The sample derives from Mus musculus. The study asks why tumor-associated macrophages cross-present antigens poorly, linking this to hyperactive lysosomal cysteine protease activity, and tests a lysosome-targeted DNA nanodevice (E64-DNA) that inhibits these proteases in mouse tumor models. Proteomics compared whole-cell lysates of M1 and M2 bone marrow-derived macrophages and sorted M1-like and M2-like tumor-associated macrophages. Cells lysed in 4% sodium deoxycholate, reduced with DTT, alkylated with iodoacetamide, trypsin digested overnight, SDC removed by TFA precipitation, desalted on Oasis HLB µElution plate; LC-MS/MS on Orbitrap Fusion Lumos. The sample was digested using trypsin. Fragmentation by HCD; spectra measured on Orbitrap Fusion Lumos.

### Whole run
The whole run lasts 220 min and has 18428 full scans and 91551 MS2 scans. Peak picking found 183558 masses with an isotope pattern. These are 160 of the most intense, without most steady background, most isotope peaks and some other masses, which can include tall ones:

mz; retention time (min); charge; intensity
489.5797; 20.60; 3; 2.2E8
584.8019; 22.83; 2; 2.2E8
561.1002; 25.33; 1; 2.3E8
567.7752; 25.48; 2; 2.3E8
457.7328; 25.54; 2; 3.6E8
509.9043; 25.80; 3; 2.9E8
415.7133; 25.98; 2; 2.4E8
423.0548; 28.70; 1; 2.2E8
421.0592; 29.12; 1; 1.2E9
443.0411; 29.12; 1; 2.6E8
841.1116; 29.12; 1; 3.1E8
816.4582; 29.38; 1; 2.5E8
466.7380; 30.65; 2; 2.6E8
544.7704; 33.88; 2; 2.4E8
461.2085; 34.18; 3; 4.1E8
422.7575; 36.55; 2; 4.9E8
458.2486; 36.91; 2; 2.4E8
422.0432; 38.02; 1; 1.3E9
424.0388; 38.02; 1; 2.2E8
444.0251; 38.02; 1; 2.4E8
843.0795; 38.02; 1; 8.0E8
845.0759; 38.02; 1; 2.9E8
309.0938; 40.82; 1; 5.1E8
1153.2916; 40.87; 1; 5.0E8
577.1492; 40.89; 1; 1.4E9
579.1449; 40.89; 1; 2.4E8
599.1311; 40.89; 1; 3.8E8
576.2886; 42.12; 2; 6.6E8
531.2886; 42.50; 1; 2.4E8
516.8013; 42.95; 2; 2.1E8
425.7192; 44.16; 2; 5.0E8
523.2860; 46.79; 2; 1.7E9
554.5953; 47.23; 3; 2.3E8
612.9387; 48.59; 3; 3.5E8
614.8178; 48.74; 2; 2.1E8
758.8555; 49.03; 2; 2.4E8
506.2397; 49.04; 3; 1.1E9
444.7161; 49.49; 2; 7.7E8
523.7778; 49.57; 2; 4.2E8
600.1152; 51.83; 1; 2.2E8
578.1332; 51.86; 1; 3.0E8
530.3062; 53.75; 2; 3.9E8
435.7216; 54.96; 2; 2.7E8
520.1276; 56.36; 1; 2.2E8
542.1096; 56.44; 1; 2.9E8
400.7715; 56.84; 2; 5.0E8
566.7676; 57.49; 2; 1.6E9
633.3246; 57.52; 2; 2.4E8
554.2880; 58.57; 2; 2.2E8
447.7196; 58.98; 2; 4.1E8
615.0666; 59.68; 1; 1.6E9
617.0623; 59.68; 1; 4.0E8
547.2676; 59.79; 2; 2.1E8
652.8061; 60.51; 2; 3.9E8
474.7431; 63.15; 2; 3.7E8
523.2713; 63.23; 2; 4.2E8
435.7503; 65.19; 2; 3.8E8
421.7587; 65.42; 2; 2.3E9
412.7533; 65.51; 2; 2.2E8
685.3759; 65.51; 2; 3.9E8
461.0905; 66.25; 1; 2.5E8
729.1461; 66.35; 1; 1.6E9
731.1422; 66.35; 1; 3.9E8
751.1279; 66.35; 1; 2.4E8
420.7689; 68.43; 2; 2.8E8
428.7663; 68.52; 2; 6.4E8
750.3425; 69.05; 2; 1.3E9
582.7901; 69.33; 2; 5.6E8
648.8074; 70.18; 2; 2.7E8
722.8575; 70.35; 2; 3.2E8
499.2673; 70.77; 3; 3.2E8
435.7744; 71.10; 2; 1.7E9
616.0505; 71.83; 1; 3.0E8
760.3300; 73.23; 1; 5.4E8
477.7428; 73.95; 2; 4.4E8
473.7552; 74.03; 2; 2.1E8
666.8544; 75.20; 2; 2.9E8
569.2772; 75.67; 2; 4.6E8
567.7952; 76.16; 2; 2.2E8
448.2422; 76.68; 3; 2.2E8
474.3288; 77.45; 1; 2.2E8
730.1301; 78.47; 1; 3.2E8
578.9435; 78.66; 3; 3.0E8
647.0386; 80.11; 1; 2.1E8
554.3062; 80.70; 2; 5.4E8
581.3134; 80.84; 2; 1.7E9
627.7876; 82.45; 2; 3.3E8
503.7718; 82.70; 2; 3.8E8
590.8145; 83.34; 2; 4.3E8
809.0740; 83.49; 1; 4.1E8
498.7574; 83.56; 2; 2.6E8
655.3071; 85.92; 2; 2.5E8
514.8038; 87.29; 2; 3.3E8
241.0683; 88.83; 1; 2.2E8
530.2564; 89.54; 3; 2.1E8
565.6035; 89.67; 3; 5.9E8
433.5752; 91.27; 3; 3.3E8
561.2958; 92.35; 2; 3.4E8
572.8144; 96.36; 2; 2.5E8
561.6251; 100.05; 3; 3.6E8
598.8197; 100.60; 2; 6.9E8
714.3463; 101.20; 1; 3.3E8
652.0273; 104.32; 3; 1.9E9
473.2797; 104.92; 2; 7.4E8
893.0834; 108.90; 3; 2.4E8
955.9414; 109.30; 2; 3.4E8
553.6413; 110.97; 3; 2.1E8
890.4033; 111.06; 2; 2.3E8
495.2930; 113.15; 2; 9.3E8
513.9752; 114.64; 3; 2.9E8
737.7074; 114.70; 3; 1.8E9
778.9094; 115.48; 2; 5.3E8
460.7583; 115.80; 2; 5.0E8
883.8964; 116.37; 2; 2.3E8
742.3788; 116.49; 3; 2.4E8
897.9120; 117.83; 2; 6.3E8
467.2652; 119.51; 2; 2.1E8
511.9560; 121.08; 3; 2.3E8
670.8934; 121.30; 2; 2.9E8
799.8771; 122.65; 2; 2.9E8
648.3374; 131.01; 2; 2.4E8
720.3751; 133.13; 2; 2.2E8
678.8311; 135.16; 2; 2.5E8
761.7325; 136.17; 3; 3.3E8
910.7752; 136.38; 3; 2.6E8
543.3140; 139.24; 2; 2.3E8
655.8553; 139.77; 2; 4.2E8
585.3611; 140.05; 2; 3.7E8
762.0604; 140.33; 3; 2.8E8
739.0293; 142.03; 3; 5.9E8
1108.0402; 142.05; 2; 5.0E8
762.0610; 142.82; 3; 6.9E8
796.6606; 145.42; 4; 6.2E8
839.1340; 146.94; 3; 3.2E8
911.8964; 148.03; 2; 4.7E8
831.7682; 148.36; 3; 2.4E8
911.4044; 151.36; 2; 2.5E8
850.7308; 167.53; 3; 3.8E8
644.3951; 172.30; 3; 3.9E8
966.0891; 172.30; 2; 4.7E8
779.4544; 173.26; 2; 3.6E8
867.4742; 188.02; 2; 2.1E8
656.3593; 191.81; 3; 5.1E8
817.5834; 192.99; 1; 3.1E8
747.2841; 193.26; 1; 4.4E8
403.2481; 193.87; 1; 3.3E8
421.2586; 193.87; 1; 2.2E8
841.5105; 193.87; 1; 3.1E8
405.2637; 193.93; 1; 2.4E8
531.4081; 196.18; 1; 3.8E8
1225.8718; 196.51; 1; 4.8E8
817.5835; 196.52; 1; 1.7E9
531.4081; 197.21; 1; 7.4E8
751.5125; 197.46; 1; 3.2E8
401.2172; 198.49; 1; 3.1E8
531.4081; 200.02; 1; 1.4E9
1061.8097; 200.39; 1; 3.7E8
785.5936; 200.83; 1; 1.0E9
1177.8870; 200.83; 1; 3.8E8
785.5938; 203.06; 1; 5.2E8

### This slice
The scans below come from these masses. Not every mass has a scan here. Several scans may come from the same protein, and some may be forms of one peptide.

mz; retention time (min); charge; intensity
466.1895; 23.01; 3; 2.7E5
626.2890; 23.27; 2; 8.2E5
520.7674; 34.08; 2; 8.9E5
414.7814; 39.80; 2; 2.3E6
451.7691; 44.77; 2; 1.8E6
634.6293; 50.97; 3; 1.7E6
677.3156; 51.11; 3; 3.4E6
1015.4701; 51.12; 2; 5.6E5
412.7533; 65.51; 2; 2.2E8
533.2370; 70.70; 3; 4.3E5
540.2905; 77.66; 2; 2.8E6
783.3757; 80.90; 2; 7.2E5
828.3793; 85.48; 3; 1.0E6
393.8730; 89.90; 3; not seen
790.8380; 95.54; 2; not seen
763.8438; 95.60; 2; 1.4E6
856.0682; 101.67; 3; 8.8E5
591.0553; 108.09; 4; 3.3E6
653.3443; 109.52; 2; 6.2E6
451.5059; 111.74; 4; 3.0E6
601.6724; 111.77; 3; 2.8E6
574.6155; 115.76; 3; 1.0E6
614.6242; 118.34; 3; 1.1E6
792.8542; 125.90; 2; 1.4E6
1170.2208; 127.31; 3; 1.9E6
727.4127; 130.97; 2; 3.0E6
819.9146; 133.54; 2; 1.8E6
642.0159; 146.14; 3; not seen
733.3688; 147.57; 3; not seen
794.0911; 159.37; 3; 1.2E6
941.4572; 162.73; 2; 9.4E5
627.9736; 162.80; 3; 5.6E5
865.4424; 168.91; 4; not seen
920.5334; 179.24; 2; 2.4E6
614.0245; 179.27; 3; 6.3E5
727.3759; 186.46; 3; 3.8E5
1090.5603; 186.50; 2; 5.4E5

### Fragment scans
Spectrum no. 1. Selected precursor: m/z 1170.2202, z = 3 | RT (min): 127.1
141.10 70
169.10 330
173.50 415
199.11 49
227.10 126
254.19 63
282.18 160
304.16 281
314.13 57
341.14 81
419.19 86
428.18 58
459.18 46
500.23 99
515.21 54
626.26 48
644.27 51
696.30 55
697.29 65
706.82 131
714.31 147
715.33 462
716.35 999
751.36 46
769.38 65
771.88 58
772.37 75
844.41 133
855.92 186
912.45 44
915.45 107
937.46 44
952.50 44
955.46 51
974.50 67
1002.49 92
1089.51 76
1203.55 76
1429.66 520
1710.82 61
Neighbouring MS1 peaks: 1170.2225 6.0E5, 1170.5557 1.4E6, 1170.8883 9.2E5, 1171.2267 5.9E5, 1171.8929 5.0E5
Matches:
#1 VSSPEPATWSIGGAASGDGAPAIPENSSAQPSLDER	90%
Protein: Z-DNA-binding protein 1 (Zbp1, Q9QY24)
Assignments: b2-H2O (169.10); int. PE-CO (199.11); int. PE (227.10); int. PAI (282.18); y2 (304.16); int. SPE (314.13); int. PEN (341.14); y3 (419.19); int. PENS (428.18); b5 (500.23); int. PENSS (515.21); y13-NH3++ (706.82); y13++ (715.33); y6 (716.35); b8-H2O (751.36); b8 (769.38); y14++ (771.88); y14++ isotope (772.37); y7 (844.41); y16++ (855.92); y8 (915.45); b9-H2O (937.46); b9 (955.46); y9 (1002.49); y10 (1089.51); y11 (1203.55); y13 (1429.66); y16 (1710.82)

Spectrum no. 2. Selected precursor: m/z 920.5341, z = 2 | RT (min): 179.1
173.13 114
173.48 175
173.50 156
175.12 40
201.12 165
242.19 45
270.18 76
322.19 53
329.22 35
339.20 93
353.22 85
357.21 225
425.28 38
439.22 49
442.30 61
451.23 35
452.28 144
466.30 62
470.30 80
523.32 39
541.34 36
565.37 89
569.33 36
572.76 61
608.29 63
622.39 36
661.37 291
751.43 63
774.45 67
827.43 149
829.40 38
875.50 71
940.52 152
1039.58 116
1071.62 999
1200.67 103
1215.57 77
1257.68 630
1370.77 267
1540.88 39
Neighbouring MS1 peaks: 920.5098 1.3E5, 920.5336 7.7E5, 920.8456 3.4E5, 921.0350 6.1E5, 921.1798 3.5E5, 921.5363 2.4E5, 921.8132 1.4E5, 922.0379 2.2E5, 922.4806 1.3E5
Matches:
#1 TVVGILGEPVTLPLEFR	99%
Protein: T-lymphocyte surface antigen Ly-9 (Ly9, Q01965)
Assignments: a2 (173.13); y1 (175.12); b2 (201.12); int. VGI (270.18); y2 (322.19); a4 (329.22); b4-H2O (339.20); b4 (357.21); int. TLPL (425.28); a5 (442.30); y3 (451.23); b5-H2O (452.28); b5 (470.30); b6-H2O (565.37); b7-H2O (622.39); y5 (661.37); b8-H2O (751.43); y6 (774.45); y7 (875.50); y9 (1071.62); y10 (1200.67); y11 (1257.68); y12 (1370.77); y14 (1540.88)

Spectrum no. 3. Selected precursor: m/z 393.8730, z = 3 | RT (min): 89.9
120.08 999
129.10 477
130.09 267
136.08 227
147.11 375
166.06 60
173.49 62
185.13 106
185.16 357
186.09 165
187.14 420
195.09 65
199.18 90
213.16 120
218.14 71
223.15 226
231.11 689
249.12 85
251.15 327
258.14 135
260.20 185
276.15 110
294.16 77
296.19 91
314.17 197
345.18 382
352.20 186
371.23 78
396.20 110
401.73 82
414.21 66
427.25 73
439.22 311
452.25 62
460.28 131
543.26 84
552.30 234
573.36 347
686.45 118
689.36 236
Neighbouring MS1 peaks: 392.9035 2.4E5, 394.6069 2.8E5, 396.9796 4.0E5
Matches:
#1 EFTLHIYEK	99%
Protein: T-lymphocyte surface antigen Ly-9 (Ly9, Q01965)
Assignments: immonium F (120.08); y1-H2O (129.10); y1-NH3 (130.09); immonium Y (136.08); y1 (147.11); int. LH-CO (223.15); a2 (249.12); int. LH (251.15); y2-H2O (258.14); y2 (276.15); y5++ (345.18); int. TLH (352.20); y6++ (401.73); int. HIY (414.21); y3 (439.22); y7++ (452.25); int. HIYE (543.26); y4 (552.30); y5 (689.36)

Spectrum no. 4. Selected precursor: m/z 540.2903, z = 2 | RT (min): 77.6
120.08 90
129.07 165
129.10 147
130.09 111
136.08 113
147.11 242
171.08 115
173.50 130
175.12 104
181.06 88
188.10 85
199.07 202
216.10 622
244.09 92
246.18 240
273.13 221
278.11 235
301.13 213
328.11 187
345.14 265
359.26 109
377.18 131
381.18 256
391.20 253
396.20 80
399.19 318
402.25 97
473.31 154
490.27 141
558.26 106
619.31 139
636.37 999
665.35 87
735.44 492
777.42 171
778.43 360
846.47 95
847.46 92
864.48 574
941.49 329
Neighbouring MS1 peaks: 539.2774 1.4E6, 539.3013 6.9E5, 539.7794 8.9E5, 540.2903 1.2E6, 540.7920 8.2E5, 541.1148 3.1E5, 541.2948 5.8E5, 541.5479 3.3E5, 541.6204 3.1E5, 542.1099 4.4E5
Matches:
#1 TNEVYNLVK	99%
Protein: Receptor-interacting serine/threonine-protein kinase 3 (Ripk3, Q9QZL0)
Assignments: y1-H2O (129.10); y1-NH3 (130.09); immonium Y (136.08); y1 (147.11); a2 (188.10); b2-NH3 (199.07); b2 (216.10); int. NE (244.09); y2 (246.18); int. YN (278.11); b3-NH3 (328.11); b3 (345.14); y3 (359.26); int. VYN (377.18); int. YNL (391.20); y4 (473.31); int. VYNL (490.27); y5 (636.37); y6 (735.44); y7-H2O (846.47); y7-NH3 (847.46); y7 (864.48)

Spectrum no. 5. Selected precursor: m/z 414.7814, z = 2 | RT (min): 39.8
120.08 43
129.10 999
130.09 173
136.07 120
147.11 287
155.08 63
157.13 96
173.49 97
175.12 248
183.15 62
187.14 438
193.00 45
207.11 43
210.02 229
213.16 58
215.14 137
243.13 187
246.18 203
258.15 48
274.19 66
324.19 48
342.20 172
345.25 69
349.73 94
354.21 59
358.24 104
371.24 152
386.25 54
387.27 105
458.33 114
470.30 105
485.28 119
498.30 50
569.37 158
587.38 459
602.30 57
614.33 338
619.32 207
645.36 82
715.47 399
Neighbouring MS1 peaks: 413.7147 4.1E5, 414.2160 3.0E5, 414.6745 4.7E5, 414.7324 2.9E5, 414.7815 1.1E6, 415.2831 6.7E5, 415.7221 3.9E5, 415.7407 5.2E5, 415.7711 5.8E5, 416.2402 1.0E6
Matches:
#1 IKELVVK	99%
Protein: ATP-dependent 6-phosphofructokinase, platelet type (Pfkp, Q9WUA3)
Assignments: y1-H2O (129.10); y1-NH3 (130.09); y1 (147.11); y2 (246.18); int. ELV-H2O (324.19); int. ELV (342.20); y3 (345.25); y6-NH3++ (349.73); y6++ (358.24); y4 (458.33); int. KELV (470.30); y5-H2O (569.37); y5 (587.38); y6 (715.47)

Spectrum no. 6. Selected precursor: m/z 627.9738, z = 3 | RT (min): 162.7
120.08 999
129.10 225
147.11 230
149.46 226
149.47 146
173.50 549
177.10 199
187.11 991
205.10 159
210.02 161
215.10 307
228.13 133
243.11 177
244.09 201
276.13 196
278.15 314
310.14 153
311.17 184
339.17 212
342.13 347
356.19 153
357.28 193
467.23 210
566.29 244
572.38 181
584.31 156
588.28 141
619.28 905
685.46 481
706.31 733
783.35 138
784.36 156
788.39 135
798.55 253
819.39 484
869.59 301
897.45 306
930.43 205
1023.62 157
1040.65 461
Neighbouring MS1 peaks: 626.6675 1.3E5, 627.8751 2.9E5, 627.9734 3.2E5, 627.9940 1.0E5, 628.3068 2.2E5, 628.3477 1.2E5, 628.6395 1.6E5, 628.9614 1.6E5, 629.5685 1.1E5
Matches:
#1 ENLQVFGFQLSPEDMK	99%
Protein: Aldo-keto reductase family 1 member C13 (Akr1c13, Q8VC28)
Assignments: immonium F (120.08); y1-H2O (129.10); y1 (147.11); int. FG-CO (177.10); int. FG (205.10); int. NL (228.13); b2 (244.09); int. FQ (276.13); y2 (278.15); y5++ (310.14); b3-H2O (339.17); int. PED (342.13); int. NLQ (356.19); b4-H2O (467.23); b5-H2O (566.29); b5 (584.31); y5 (619.28); y6 (706.31); b7 (788.39); y7 (819.39); y8-NH3 (930.43)

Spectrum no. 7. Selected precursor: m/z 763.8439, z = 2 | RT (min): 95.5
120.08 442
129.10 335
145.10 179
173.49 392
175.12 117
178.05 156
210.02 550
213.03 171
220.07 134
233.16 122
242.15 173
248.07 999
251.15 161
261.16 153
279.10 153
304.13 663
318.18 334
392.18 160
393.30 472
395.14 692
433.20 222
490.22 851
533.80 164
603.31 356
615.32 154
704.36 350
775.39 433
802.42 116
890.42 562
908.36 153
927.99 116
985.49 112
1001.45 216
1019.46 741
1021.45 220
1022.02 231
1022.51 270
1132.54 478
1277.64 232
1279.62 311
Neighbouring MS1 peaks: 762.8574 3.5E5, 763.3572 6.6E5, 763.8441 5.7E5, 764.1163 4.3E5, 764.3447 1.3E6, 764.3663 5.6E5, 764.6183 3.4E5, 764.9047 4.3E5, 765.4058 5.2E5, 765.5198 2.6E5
Matches:
#1 SC[Carbamidomethyl]FLEDATIGN[Deamidated]GNK	98%
Protein: Z-DNA-binding protein 1 (Zbp1, Q9QY24)
Assignments: immonium F (120.08); y1-H2O (129.10); a2 (220.07); b2 (248.07); y2 (261.16); y3 (318.18); b3 (395.14); y4 (433.20); y5 (490.22); y6 (603.31); y7 (704.36); y8 (775.39); y9 (890.42); y10-H2O (1001.45); y10 (1019.46); y11 (1132.54); y12 (1279.62)

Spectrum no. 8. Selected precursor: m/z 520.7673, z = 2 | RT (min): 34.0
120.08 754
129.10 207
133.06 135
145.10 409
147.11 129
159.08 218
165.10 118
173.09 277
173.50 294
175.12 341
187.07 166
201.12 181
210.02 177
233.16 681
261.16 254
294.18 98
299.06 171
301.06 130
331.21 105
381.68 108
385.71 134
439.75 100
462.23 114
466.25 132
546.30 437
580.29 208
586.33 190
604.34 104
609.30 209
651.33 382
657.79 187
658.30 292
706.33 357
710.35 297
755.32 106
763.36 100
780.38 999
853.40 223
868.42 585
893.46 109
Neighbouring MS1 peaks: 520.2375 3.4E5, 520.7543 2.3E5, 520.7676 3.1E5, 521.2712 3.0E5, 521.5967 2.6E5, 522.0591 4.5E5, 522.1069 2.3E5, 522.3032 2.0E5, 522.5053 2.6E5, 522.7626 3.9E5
Matches:
#1 FLEANGPHR	99%
Protein: Z-DNA-binding protein 1 (Zbp1, Q9QY24)
Assignments: immonium F (120.08); y1 (175.12); a2 (233.16); b2 (261.16); y7-H2O++ (381.68); y4 (466.25); y5 (580.29); y6 (651.33); y7-NH3 (763.36); y7 (780.38); y8 (893.46)

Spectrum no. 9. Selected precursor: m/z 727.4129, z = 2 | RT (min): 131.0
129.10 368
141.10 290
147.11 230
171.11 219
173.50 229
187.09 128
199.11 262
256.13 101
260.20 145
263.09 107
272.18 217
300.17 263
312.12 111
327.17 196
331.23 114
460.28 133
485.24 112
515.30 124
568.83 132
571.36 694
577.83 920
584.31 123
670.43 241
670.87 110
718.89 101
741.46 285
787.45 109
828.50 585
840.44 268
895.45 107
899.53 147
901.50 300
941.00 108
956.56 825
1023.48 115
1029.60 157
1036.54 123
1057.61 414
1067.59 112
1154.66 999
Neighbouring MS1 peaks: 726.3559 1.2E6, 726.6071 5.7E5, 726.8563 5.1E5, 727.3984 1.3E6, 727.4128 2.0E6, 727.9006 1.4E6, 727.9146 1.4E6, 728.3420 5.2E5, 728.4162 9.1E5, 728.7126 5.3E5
Matches:
#1 LWPTGASAVPLVSR	99%
Protein: Receptor-interacting serine/threonine-protein kinase 3 (Ripk3, Q9QZL0)
Assignments: int. AV (171.11); int. PT (199.11); int. PTG (256.13); a2 (272.18); b2 (300.17); int. PTGA (327.17); int. PTGASA (485.24); y12-H2O++ (568.83); y5 (571.36); y12++ (577.83); y6 (670.43); y13++ (670.87); y7 (741.46); y8 (828.50); y9 (899.53); y10 (956.56); y11 (1057.61); y12 (1154.66)

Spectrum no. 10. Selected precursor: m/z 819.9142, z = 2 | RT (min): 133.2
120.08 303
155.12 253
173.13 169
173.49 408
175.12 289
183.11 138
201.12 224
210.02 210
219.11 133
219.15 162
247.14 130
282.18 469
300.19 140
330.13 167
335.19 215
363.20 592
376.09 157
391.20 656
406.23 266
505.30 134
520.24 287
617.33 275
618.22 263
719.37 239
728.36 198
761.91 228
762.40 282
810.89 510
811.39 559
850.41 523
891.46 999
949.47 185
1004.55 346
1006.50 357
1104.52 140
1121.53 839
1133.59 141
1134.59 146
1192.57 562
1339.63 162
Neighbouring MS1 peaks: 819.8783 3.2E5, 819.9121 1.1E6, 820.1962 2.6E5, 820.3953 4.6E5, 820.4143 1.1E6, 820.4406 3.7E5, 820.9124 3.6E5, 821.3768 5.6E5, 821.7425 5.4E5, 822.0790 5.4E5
Matches:
#1 LSVFAN[Deamidated]GVMTSIQDR	99%
Protein: ADP-ribosylation factor GTPase-activating protein 3 (Arfgap3, Q9D8S3)
Assignments: immonium F (120.08); a2 (173.13); y1 (175.12); b2-H2O (183.11); b2 (201.12); int. FA (219.11); int. VF-CO (219.15); int. VF (247.14); b3-H2O (282.18); b3 (300.19); y6 (719.37); precursor-NH3++ (811.39); y7 (850.41); y8 (949.47); y9 (1006.50); y10 (1121.53); y11 (1192.57); y12 (1339.63)

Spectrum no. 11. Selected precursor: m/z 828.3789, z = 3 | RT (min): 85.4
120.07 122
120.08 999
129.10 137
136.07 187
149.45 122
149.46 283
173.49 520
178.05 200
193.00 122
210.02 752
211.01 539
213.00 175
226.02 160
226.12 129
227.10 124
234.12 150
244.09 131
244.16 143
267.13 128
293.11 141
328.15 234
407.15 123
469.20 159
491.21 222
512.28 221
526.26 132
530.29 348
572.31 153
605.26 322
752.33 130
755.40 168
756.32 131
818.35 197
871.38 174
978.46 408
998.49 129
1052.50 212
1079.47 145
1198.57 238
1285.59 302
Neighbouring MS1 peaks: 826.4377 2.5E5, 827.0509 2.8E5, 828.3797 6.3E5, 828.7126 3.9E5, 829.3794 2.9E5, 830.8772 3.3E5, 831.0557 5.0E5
Matches:
#1 KTAQTPQQDAESPETPTYENFT	90%
Protein: T-lymphocyte surface antigen Ly-9 (Ly9, Q01965)
Assignments: y1 (120.07); immonium F (120.08); immonium Y (136.07); int. PQ (226.12); int. PE (227.10); int. QD (244.09); y2 (267.13); int. YE (293.11); int. PET (328.15); int. YEN (407.15); int. PQQD (469.20); int. PTYE (491.21); b5-H2O (512.28); b10-H2O++ (526.26); b5 (530.29); int. PTYEN (605.26); b7 (755.40); y6-H2O (756.32); y7 (871.38); b18-H2O++ (978.46); b9 (998.49); b10-NH3 (1052.50); b11 (1198.57); b12 (1285.59)

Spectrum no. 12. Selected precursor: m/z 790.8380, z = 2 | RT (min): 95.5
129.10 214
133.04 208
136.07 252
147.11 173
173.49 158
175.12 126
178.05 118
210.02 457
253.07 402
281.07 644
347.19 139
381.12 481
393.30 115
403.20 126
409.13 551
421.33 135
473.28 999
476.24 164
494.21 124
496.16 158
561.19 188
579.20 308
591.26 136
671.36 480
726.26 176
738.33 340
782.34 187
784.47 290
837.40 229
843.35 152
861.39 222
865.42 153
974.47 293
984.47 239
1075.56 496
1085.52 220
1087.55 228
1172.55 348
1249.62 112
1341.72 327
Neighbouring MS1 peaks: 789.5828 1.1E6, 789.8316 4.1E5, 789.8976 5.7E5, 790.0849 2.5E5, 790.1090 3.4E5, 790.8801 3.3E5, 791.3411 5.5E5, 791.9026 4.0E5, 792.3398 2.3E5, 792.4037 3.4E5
Matches:
#1 C[Pyro-carbamidomethyl]HQSTFVFDEAEK	75%
Protein: Torsin-3A (Tor3a, Q9ER38), if the peptide is right
Assignments: y1-H2O (129.10); y1 (147.11); a2 (253.07); b2 (281.07); y3 (347.19); b3 (409.13); y4 (476.24); b4 (496.16); b5-H2O (579.20); y5 (591.26); b6-H2O (726.26); y6 (738.33); y7 (837.40); b7 (843.35); y8 (984.47); y9 (1085.52); y10 (1172.55)

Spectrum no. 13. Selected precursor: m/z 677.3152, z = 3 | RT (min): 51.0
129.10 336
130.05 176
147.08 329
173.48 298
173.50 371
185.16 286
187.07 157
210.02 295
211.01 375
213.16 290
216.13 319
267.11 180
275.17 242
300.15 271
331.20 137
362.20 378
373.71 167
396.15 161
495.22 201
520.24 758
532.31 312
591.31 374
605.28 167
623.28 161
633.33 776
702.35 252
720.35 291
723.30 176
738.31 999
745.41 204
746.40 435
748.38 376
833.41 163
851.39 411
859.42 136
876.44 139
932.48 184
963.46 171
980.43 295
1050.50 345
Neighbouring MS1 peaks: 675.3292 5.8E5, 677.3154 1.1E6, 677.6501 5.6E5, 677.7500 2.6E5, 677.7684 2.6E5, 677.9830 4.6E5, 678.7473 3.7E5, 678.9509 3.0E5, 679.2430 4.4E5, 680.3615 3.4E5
Matches:
#1 EHEVQDIESSQDTGLSKQ	98%
Protein: Z-DNA-binding protein 1 (Zbp1, Q9QY24)
Assignments: y1-NH3 (130.05); y1 (147.08); int. SK (216.13); b2 (267.11); y2 (275.17); y3 (362.20); b3 (396.15); b4 (495.22); y5 (532.31); b5 (623.28); b6 (738.31); y7 (748.38); b7 (851.39); y8-NH3 (859.42); y8 (876.44); y9 (963.46); b8 (980.43); y10 (1050.50)

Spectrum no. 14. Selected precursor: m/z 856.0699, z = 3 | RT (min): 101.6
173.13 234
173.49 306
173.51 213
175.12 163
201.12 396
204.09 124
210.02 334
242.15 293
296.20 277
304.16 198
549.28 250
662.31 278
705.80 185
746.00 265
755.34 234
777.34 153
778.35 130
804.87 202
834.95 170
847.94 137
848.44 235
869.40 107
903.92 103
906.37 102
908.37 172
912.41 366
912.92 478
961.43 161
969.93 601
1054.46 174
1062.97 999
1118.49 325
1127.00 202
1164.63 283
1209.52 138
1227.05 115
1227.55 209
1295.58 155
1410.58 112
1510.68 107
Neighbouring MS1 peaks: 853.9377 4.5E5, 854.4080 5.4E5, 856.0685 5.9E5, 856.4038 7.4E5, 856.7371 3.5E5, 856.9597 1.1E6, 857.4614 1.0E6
Matches:
#1 ISLQWDSQVVDSSSKEDGTAEER	99%
Protein: GPI-anchor transamidase (Pigk, Q9CXY9)
Assignments: a2 (173.13); y1 (175.12); b2 (201.12); int. LQ (242.15); b3-H2O (296.20); y2 (304.16); y6 (662.31); y13++ (705.80); y14++ (755.34); y7 (777.34); y15++ (804.87); y8 (906.37); y17++ (912.41); y17++ isotope (912.92); y18-NH3++ (961.43); y18++ (969.93); y19-NH3++ (1054.46); y19++ (1062.97); y20-NH3++ (1118.49); y20++ (1127.00); y22++ (1227.05); y22++ isotope (1227.55); y12 (1295.58); y13 (1410.58)

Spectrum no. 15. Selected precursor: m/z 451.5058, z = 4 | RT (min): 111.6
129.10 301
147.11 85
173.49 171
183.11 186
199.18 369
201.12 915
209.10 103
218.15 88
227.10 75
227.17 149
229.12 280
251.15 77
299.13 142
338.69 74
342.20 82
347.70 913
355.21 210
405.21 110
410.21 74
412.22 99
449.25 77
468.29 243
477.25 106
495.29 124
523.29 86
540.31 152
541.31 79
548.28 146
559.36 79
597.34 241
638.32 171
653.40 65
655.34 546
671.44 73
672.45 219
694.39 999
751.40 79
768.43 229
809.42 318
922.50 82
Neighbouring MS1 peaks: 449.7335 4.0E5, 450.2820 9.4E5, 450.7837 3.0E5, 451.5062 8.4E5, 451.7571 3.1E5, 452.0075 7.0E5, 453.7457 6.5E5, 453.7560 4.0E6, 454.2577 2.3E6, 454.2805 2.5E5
Matches:
#1 DLKPSNILLDPELHAK	99%
Protein: Receptor-interacting serine/threonine-protein kinase 3 (Ripk3, Q9QZL0)
Assignments: y1-H2O (129.10); y1 (147.11); int. IL-CO (199.18); a2 (201.12); int. HA (209.10); y2 (218.15); int. PE (227.10); int. IL (227.17); b2 (229.12); int. LH (251.15); int. PSN (299.13); y6-H2O++ (338.69); int. LLD (342.20); y6++ (347.70); y3 (355.21); y7++ (405.21); int. PSNI (412.22); y4 (468.29); int. PELH (477.25); b5-H2O (523.29); int. PELHA (548.28); y5 (597.34); b6-NH3 (638.32); b6 (655.34); y6 (694.39); b7-NH3 (751.40); b7 (768.43); y7 (809.42); y8 (922.50)

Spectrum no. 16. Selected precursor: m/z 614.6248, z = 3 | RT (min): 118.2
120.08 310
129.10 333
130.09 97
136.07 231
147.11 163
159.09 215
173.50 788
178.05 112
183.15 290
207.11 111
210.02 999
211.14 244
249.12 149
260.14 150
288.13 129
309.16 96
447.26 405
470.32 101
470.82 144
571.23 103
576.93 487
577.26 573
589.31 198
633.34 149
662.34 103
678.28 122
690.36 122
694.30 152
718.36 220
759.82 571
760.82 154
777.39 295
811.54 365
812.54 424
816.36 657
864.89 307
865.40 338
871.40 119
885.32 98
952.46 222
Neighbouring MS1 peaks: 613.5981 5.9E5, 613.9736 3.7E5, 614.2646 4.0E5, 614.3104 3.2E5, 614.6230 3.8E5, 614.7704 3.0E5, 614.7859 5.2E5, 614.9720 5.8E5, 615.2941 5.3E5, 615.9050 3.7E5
Matches:
#1 LPLMEC[Carbamidomethyl]VQMTQDVQK + a sodium ion in place of a proton (+21.982 Da) (site open)	40%
Protein: ATP-dependent 6-phosphofructokinase, platelet type (Pfkp, Q9WUA3), if the peptide is right
Assignments: y1-H2O (129.10); y1-NH3 (130.09); y1 (147.11); a2 (183.15); b2 (211.14); y14+++ (576.93); y14+++ isotope (577.26); y11++ (694.30); y12++ (759.82); y13++ (816.36); y14++ (864.89); y7 (871.40)

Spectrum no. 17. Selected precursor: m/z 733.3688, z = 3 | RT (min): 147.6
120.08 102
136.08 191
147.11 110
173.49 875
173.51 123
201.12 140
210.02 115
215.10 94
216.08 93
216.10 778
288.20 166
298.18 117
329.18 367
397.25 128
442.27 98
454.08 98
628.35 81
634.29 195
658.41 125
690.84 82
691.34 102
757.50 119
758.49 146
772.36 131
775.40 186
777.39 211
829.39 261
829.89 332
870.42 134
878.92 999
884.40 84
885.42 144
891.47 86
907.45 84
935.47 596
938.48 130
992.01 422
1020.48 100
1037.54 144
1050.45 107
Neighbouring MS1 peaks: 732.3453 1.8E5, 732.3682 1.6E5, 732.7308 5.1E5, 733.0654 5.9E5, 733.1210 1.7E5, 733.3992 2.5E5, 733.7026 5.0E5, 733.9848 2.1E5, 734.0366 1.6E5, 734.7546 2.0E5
Matches: unidentified

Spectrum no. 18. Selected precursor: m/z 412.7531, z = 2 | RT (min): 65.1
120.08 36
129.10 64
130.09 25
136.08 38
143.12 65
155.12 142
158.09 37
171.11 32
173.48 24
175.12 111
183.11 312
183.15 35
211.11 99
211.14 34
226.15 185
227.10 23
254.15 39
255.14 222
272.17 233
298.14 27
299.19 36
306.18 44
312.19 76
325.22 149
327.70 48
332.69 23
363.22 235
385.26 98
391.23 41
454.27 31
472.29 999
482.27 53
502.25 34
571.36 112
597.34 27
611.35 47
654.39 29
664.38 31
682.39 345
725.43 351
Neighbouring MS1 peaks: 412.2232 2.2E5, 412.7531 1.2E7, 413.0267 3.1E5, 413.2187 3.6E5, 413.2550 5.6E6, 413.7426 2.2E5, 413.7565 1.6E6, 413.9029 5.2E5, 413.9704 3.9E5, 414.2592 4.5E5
Matches:
#1 TVAPALPR	40%
#2 VTAPALPR	5%
Two adjacent residues could be the other way round.
Protein: Endoplasmic reticulum junction formation protein lunapark (Lnpk, Q7TQ95), if the peptide is right
Assignments, assuming the first: y1-NH3 (158.09); y1 (175.12); b2-H2O (183.11); b3-H2O (254.15); y2-NH3 (255.14); y2 (272.17); y3 (385.26)

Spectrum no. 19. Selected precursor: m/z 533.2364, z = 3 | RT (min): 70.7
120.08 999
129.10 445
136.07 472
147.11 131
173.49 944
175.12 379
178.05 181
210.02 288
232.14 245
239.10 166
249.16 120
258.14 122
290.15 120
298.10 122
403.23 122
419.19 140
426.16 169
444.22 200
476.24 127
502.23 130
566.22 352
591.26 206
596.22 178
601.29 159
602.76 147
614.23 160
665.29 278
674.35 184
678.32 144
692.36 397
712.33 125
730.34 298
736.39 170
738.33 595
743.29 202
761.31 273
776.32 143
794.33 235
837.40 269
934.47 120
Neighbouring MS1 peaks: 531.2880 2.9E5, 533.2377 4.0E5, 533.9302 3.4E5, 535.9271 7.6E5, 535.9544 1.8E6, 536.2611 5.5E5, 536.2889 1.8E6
Matches:
#1 C[Carbamidomethyl]HQSTFVFDEAEK	99%
Protein: Torsin-3A (Tor3a, Q9ER38)
Assignments: immonium F (120.08); y1-H2O (129.10); y1 (147.11); y2-H2O (258.14); b2 (298.10); b3 (426.16); y4 (476.24); y5 (591.26); b5-H2O (596.22); b5 (614.23); y6 (738.33); b6-H2O (743.29); b6 (761.31); y7 (837.40)

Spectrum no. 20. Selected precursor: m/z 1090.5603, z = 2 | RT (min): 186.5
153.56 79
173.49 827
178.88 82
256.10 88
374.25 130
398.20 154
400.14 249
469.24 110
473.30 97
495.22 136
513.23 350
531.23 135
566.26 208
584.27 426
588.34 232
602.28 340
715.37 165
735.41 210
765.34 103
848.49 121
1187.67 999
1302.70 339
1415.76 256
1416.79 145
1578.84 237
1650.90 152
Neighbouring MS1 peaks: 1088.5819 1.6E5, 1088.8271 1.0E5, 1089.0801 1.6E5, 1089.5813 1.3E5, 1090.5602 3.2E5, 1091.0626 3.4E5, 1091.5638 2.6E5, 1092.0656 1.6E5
Matches:
#1 DSGGTLAYLDPELLFDVNLK	99%
Protein: Receptor-interacting serine/threonine-protein kinase 3 (Ripk3, Q9QZL0)
Assignments: y3 (374.25); b5-H2O (400.14); y4 (473.30); b6-H2O (513.23); b6 (531.23); b7-H2O (584.27); y5 (588.34); b7 (602.28); int. PELLFD (715.37); y6 (735.41); b8 (765.34); y7 (848.49); y10 (1187.67); y11 (1302.70); y12 (1415.76); y13 (1578.84)

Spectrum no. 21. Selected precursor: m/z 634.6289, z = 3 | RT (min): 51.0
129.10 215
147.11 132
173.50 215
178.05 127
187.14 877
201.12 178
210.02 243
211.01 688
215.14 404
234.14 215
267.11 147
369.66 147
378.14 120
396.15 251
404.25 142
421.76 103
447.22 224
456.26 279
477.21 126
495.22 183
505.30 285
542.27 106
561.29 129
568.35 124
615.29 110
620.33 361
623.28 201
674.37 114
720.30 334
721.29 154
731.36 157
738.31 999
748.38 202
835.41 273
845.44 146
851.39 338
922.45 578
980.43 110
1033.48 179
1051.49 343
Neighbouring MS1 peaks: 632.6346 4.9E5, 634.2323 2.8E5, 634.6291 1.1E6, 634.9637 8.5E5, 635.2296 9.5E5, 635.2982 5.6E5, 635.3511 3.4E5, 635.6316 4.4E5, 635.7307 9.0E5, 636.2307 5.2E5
Compared with scan 13, this peptide measures about 128.06 Da lighter. Recurring here: that scan's b2, b3, b4, b5, b6, b7 and b8. Moved by the same mass: that scan's y2 to 147.11 (y1 here), y3 to 234.14 (y2 here), y5 to 404.25 (y4 here), y7 to 620.33 (y6 here), y8 to 748.38 (y7 here).
Matches:
#1 EHEVQDIESSQDTGLSK	99%
Protein: Z-DNA-binding protein 1 (Zbp1, Q9QY24)
Assignments: y1-H2O (129.10); y1 (147.11); int. LS (201.12); y2 (234.14); b2 (267.11); b6++ (369.66); b3-H2O (378.14); b3 (396.15); y4 (404.25); b4-H2O (477.21); b4 (495.22); y5 (505.30); y6 (620.33); b5 (623.28); b6-H2O (720.30); y7-NH3 (731.36); b6 (738.31); y7 (748.38); y8 (835.41); b7 (851.39); y9 (922.45); b8 (980.43); y10-H2O (1033.48); y10 (1051.49)

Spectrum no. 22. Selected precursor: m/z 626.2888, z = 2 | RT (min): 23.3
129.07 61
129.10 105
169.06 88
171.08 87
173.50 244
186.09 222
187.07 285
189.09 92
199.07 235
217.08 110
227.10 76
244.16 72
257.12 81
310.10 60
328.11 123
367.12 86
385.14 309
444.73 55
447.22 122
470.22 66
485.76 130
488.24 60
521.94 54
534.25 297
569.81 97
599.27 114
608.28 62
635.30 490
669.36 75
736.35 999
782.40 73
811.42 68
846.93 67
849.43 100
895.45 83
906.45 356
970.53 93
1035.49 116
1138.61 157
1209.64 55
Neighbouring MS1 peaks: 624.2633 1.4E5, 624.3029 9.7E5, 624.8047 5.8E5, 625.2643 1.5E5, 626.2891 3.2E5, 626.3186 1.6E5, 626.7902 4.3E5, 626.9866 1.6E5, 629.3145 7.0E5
Matches:
#1 ESEGLTTSGNEK	99%
Protein: Tyrosine-protein phosphatase non-receptor type 12 (Ptpn12, P35831)
Assignments: y1-H2O (129.10); int. EG-H2O (169.06); int. EG (187.07); a2 (189.09); b2-H2O (199.07); b2 (217.08); b3-H2O (328.11); b4-H2O (385.14); y9-H2O++ (444.73); y4 (447.22); y5 (534.25); b6-H2O (599.27); y6 (635.30); y7 (736.35); y8 (849.43); y9 (906.45); y10 (1035.49)

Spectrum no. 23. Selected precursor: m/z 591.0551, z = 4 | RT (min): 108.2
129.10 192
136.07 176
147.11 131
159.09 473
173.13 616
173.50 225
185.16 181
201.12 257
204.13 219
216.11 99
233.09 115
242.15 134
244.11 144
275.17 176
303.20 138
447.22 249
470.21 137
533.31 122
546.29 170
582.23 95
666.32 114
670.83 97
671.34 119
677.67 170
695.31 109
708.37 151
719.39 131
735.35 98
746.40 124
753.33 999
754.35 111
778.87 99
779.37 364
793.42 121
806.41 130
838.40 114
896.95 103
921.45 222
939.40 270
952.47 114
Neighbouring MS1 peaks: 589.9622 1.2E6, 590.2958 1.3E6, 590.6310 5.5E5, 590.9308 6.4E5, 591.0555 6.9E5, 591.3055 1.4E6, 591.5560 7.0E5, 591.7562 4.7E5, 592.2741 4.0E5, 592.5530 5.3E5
Matches:
#1 SLLQQVQLGHHNEMSLVGDAGK	90%
Protein: Z-DNA-binding protein 1 (Zbp1, Q9QY24)
Assignments: y1-H2O (129.10); y1 (147.11); a2 (173.13); b2 (201.12); y2 (204.13); y3 (275.17); y5 (447.22); y6 (546.29); y8 (746.40); y16-NH3++ (838.40)

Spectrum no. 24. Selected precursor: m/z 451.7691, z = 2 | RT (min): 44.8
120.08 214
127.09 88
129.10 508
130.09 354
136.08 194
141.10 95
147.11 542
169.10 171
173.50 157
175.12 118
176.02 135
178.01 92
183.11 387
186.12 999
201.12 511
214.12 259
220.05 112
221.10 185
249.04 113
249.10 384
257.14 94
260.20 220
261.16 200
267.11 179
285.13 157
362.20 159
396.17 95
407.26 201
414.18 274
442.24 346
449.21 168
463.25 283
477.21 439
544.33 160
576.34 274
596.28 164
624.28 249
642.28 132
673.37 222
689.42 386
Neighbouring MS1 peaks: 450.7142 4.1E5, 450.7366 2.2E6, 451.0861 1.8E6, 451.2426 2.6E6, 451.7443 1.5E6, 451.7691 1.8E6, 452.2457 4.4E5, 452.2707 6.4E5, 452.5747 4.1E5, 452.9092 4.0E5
Matches:
#1 NVILTTNK	99%
Protein: T-lymphocyte surface antigen Ly-9 (Ly9, Q01965)
Assignments: y1-H2O (129.10); y1-NH3 (130.09); y1 (147.11); a2 (186.12); b2 (214.12); y2 (261.16); y3 (362.20); y4 (463.25); y5 (576.34); y6 (689.42)
Probable co-eluting peptide: EVEHFLK (2+), giving y2 (260.20); y3 (407.26); y4 (544.33); b5 (642.28); y5 (673.37)

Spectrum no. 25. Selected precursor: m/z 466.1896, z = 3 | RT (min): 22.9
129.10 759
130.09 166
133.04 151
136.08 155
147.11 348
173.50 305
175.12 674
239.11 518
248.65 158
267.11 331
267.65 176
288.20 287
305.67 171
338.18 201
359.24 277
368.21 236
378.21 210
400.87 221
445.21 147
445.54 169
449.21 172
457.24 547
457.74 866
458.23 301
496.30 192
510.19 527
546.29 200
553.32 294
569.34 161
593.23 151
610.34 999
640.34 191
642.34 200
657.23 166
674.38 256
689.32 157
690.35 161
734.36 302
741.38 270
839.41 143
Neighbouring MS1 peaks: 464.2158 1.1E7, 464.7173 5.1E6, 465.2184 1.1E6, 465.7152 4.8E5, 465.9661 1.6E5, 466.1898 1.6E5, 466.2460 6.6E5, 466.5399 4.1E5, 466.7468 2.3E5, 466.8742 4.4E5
Matches: none found

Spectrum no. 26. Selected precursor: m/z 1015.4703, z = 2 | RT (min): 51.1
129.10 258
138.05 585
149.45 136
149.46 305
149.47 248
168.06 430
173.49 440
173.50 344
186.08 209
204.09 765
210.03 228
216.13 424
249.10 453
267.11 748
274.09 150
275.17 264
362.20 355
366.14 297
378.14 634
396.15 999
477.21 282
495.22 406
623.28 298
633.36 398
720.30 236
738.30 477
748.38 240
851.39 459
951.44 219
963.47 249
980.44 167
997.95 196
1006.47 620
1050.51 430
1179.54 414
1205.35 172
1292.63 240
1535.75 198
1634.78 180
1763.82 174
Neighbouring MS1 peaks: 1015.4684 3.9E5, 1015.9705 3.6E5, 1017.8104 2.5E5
Same neutral mass as scan 13, at another charge and at about the same time. Recurring here: scan 13's b6, b7, b8, y2, y3, y7, y9 and y10.
Matches:
#1 EHEVQDIESSQDTGLSKQ	99%
Protein: Z-DNA-binding protein 1 (Zbp1, Q9QY24)
Assignments: int. SK (216.13); b2-H2O (249.10); b2 (267.11); y2 (275.17); y3 (362.20); b3-H2O (378.14); b3 (396.15); b4-H2O (477.21); b4 (495.22); b5 (623.28); y6 (633.36); b6-H2O (720.30); b6 (738.30); y7 (748.38); b7 (851.39); y9 (963.47); b8 (980.44); precursor-H2O++ (1006.47); y10 (1050.51); y11 (1179.54); y12 (1292.63); y15 (1634.78); y16 (1763.82)

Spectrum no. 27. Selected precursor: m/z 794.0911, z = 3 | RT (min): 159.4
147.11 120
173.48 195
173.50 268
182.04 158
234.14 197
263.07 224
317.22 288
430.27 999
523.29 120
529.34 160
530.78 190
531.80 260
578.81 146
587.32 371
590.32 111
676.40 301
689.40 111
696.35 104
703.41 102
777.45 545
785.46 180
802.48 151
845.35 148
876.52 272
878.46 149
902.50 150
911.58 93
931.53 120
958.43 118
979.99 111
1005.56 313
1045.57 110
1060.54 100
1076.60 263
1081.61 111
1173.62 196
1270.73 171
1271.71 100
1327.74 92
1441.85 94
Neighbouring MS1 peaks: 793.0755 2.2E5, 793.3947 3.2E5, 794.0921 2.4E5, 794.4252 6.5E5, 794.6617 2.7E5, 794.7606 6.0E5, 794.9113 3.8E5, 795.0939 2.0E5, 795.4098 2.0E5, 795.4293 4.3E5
Matches:
#1 LPLEHLVENQMAEVTFVPVSK	99%
Protein: Selenocysteine lyase (Scly, Q9JLI6)
Assignments: y1 (147.11); y2 (234.14); y4 (430.27); b9++ (523.29); y5 (529.34); b10-NH3++ (578.81); b10++ (587.32); b5 (590.32); y6 (676.40); int. PLEHLV (689.40); b6 (703.41); y7 (777.45); b7 (802.48); y8 (876.52); b8 (931.53); y9 (1005.56); b9 (1045.57); y10 (1076.60); b10 (1173.62)

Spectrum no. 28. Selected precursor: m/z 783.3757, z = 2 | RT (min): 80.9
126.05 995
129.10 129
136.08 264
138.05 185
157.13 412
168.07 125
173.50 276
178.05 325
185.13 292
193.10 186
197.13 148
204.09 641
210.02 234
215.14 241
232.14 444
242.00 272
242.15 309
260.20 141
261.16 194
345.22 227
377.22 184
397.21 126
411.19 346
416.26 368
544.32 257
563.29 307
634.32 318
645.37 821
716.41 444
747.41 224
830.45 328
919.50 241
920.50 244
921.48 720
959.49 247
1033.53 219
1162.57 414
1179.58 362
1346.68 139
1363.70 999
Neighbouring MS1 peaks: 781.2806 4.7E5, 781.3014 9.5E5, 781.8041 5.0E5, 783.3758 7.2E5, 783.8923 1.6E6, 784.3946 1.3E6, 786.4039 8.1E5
Matches: no reliable match

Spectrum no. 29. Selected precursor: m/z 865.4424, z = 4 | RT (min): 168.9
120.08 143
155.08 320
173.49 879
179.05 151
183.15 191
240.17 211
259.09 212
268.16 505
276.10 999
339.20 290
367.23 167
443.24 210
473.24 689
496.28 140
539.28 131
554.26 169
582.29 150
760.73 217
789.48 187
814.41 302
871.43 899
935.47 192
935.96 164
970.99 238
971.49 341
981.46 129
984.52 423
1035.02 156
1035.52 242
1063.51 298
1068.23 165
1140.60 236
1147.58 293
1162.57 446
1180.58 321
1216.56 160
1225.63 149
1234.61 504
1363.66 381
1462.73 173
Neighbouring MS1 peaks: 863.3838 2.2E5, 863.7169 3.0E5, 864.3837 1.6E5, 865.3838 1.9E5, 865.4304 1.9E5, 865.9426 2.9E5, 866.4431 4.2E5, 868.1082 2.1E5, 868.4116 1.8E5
Matches:
#1 EEITTQHLEVPLQAEIMEAADSSFGSSGLLKK	90%
Protein: Torsin-3A (Tor3a, Q9ER38)
Assignments: immonium F (120.08); b2 (259.09); int. PLQ (339.20); int. PLQAE (539.28); b10-NH3++ (582.29); y8 (789.48); y16++ (814.41); y18++ (935.47); y19++ (970.99); y19++ isotope (971.49); y20++ (1035.02); y20++ isotope (1035.52); b9-H2O (1063.51); b10-H2O (1162.57); b10 (1180.58); y12 (1225.63)

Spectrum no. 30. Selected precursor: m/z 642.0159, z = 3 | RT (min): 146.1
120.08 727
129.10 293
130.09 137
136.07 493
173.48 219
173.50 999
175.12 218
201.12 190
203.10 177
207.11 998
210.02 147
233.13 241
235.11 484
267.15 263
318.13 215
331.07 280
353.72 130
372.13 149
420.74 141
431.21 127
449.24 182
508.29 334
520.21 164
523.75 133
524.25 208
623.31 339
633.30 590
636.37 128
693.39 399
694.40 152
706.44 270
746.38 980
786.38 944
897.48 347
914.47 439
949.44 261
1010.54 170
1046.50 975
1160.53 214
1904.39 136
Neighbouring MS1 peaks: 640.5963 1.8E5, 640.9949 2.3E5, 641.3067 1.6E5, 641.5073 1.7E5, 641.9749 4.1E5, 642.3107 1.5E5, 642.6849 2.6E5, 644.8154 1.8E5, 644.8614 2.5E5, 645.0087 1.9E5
Matches:
#1 LN[Ammonia-loss]DGHLIPALGFGTYKPK	35%
Protein: Aldo-keto reductase family 1 member C13 (Akr1c13, Q8VC28), if the peptide is right
Assignments: immonium F (120.08); y1-H2O (129.10); y1-NH3 (130.09); immonium Y (136.07); y7++ (420.74); y8++ (449.24); b5 (520.21); b6 (633.30); y5 (636.37); y6 (693.39); y13-NH3++ (694.40); b7 (746.38); y8 (897.48); b9 (914.47); b10-NH3 (1010.54)

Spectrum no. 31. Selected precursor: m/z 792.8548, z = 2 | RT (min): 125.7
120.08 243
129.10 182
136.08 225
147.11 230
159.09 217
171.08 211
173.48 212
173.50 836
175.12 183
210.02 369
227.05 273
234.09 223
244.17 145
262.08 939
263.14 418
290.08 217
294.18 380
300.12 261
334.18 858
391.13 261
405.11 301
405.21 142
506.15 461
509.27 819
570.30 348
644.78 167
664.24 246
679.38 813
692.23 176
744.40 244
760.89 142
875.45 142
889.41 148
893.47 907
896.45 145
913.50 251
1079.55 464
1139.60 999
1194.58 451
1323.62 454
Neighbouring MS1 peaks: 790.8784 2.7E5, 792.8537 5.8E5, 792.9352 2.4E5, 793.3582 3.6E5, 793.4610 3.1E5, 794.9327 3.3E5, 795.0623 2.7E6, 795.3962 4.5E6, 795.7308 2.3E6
Matches:
#1 TC[Carbamidomethyl]EDWVDGISQFK	99%
Protein: Serine hydrolase BPHL (Bphl, Q8R164)
Assignments: immonium F (120.08); y1-H2O (129.10); y1 (147.11); immonium W (159.09); a2 (234.09); b2 (262.08); int. C[Carbamidomethyl]E (290.08); y2 (294.18); b3 (391.13); int. C[Carbamidomethyl]ED (405.11); y3-NH3 (405.21); b4 (506.15); y4 (509.27); a5 (664.24); y6 (679.38); b5 (692.23); y8 (893.47); y9 (1079.55); y10 (1194.58); y11 (1323.62)

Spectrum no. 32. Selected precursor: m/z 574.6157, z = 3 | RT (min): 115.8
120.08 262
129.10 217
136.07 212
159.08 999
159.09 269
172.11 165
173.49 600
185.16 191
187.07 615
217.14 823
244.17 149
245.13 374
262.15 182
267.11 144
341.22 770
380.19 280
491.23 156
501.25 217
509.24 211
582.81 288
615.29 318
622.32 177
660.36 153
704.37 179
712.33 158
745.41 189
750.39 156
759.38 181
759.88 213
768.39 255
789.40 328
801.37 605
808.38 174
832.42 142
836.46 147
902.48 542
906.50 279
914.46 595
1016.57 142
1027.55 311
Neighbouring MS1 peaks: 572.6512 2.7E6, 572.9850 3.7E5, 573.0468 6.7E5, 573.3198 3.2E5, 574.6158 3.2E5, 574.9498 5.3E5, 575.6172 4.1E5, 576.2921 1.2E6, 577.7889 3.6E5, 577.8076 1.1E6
Matches:
#1 DAEIEHIIWNC[Carbamidomethyl]PPK	99%
Protein: T-lymphocyte surface antigen Ly-9 (Ly9, Q01965)
Assignments: y1-H2O (129.10); a2 (159.08); immonium W (159.09); b2 (187.07); y2 (244.17); int. EH (267.11); y3 (341.22); int. IEH (380.19); y4 (501.25); int. EIEH (509.24); y9++ (582.81); y5 (615.29); y12-H2O++ (759.38); y12-NH3++ (759.88); y12++ (768.39); y6 (801.37); b7 (808.38); y7 (914.46); y8 (1027.55)

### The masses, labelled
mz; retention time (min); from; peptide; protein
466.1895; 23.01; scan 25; unknown; -
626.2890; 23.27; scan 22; ESEGLTTSGNEK; Ptpn12
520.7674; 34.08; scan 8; FLEANGPHR; Zbp1
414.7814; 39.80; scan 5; IKELVVK; Pfkp
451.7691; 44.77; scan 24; NVILTTNK; Ly9
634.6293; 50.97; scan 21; EHEVQDIESSQDTGLSK; Zbp1
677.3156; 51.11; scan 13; EHEVQDIESSQDTGLSKQ; Zbp1
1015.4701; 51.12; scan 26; EHEVQDIESSQDTGLSKQ; Zbp1
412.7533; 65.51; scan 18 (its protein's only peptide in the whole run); TVAPALPR (only a guess); Lnpk, if the peptide is right (rests on one peptide)
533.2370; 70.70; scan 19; C[Carbamidomethyl]HQSTFVFDEAEK; Tor3a
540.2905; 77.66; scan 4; TNEVYNLVK; Ripk3
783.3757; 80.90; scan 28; unknown; -
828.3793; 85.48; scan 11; KTAQTPQQDAESPETPTYENFT; Ly9
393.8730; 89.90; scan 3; EFTLHIYEK; Ly9
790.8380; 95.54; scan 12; C[Pyro-carbamidomethyl]HQSTFVFDEAEK (uncertain); Tor3a, if the peptide is right
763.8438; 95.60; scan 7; SC[Carbamidomethyl]FLEDATIGN[Deamidated]GNK; Zbp1
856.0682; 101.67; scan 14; ISLQWDSQVVDSSSKEDGTAEER; Pigk
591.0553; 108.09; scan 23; SLLQQVQLGHHNEMSLVGDAGK; Zbp1
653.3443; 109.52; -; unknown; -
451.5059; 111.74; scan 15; DLKPSNILLDPELHAK; Ripk3
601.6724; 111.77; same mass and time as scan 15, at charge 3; DLKPSNILLDPELHAK; Ripk3
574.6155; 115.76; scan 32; DAEIEHIIWNC[Carbamidomethyl]PPK; Ly9
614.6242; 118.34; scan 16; LPLMEC[Carbamidomethyl]VQMTQDVQK plus a sodium ion in place of a proton (+21.982 Da), site not determined (only a guess); Pfkp, if the peptide is right
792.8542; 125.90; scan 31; TC[Carbamidomethyl]EDWVDGISQFK; Bphl
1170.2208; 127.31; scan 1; VSSPEPATWSIGGAASGDGAPAIPENSSAQPSLDER; Zbp1
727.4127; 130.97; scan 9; LWPTGASAVPLVSR; Ripk3
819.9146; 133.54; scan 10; LSVFAN[Deamidated]GVMTSIQDR; Arfgap3
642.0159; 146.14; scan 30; LN[Ammonia-loss]DGHLIPALGFGTYKPK (only a guess); Akr1c13, if the peptide is right
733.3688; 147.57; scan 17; unknown; -
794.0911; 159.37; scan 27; LPLEHLVENQMAEVTFVPVSK; Scly
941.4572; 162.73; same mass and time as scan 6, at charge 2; ENLQVFGFQLSPEDMK; Akr1c13
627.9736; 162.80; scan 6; ENLQVFGFQLSPEDMK; Akr1c13
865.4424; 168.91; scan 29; EEITTQHLEVPLQAEIMEAADSSFGSSGLLKK; Tor3a
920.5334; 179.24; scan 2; TVVGILGEPVTLPLEFR; Ly9
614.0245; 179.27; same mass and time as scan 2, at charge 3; TVVGILGEPVTLPLEFR; Ly9
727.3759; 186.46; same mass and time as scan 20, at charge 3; DSGGTLAYLDPELLFDVNLK; Ripk3
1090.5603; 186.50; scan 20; DSGGTLAYLDPELLFDVNLK; Ripk3

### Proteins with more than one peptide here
- Scans 1, 7, 8, 13, 21, 23 and 26: 6 peptides of Z-DNA-binding protein 1 (Zbp1, Q9QY24). These scans cover residues 58-93, 97-105, 243-264, 311-324 and 394-411 of its 411 residues.
- Scans 2, 3, 11, 24 and 32: 5 peptides of T-lymphocyte surface antigen Ly-9 (Ly9, Q01965). These scans cover residues 72-85, 137-153, 255-271 and 633-654 of its 654 residues.
- Scans 4, 9, 15 and 20: 4 peptides of Receptor-interacting serine/threonine-protein kinase 3 (Ripk3, Q9QZL0). These scans cover residues 6-19, 143-158, 183-202 and 288-296 of its 486 residues.
- Scans 19 and 29: 2 peptides of Torsin-3A (Tor3a, Q9ER38). These scans cover residues 215-227 and 283-314 of its 385 residues. Scan 12 may belong here too.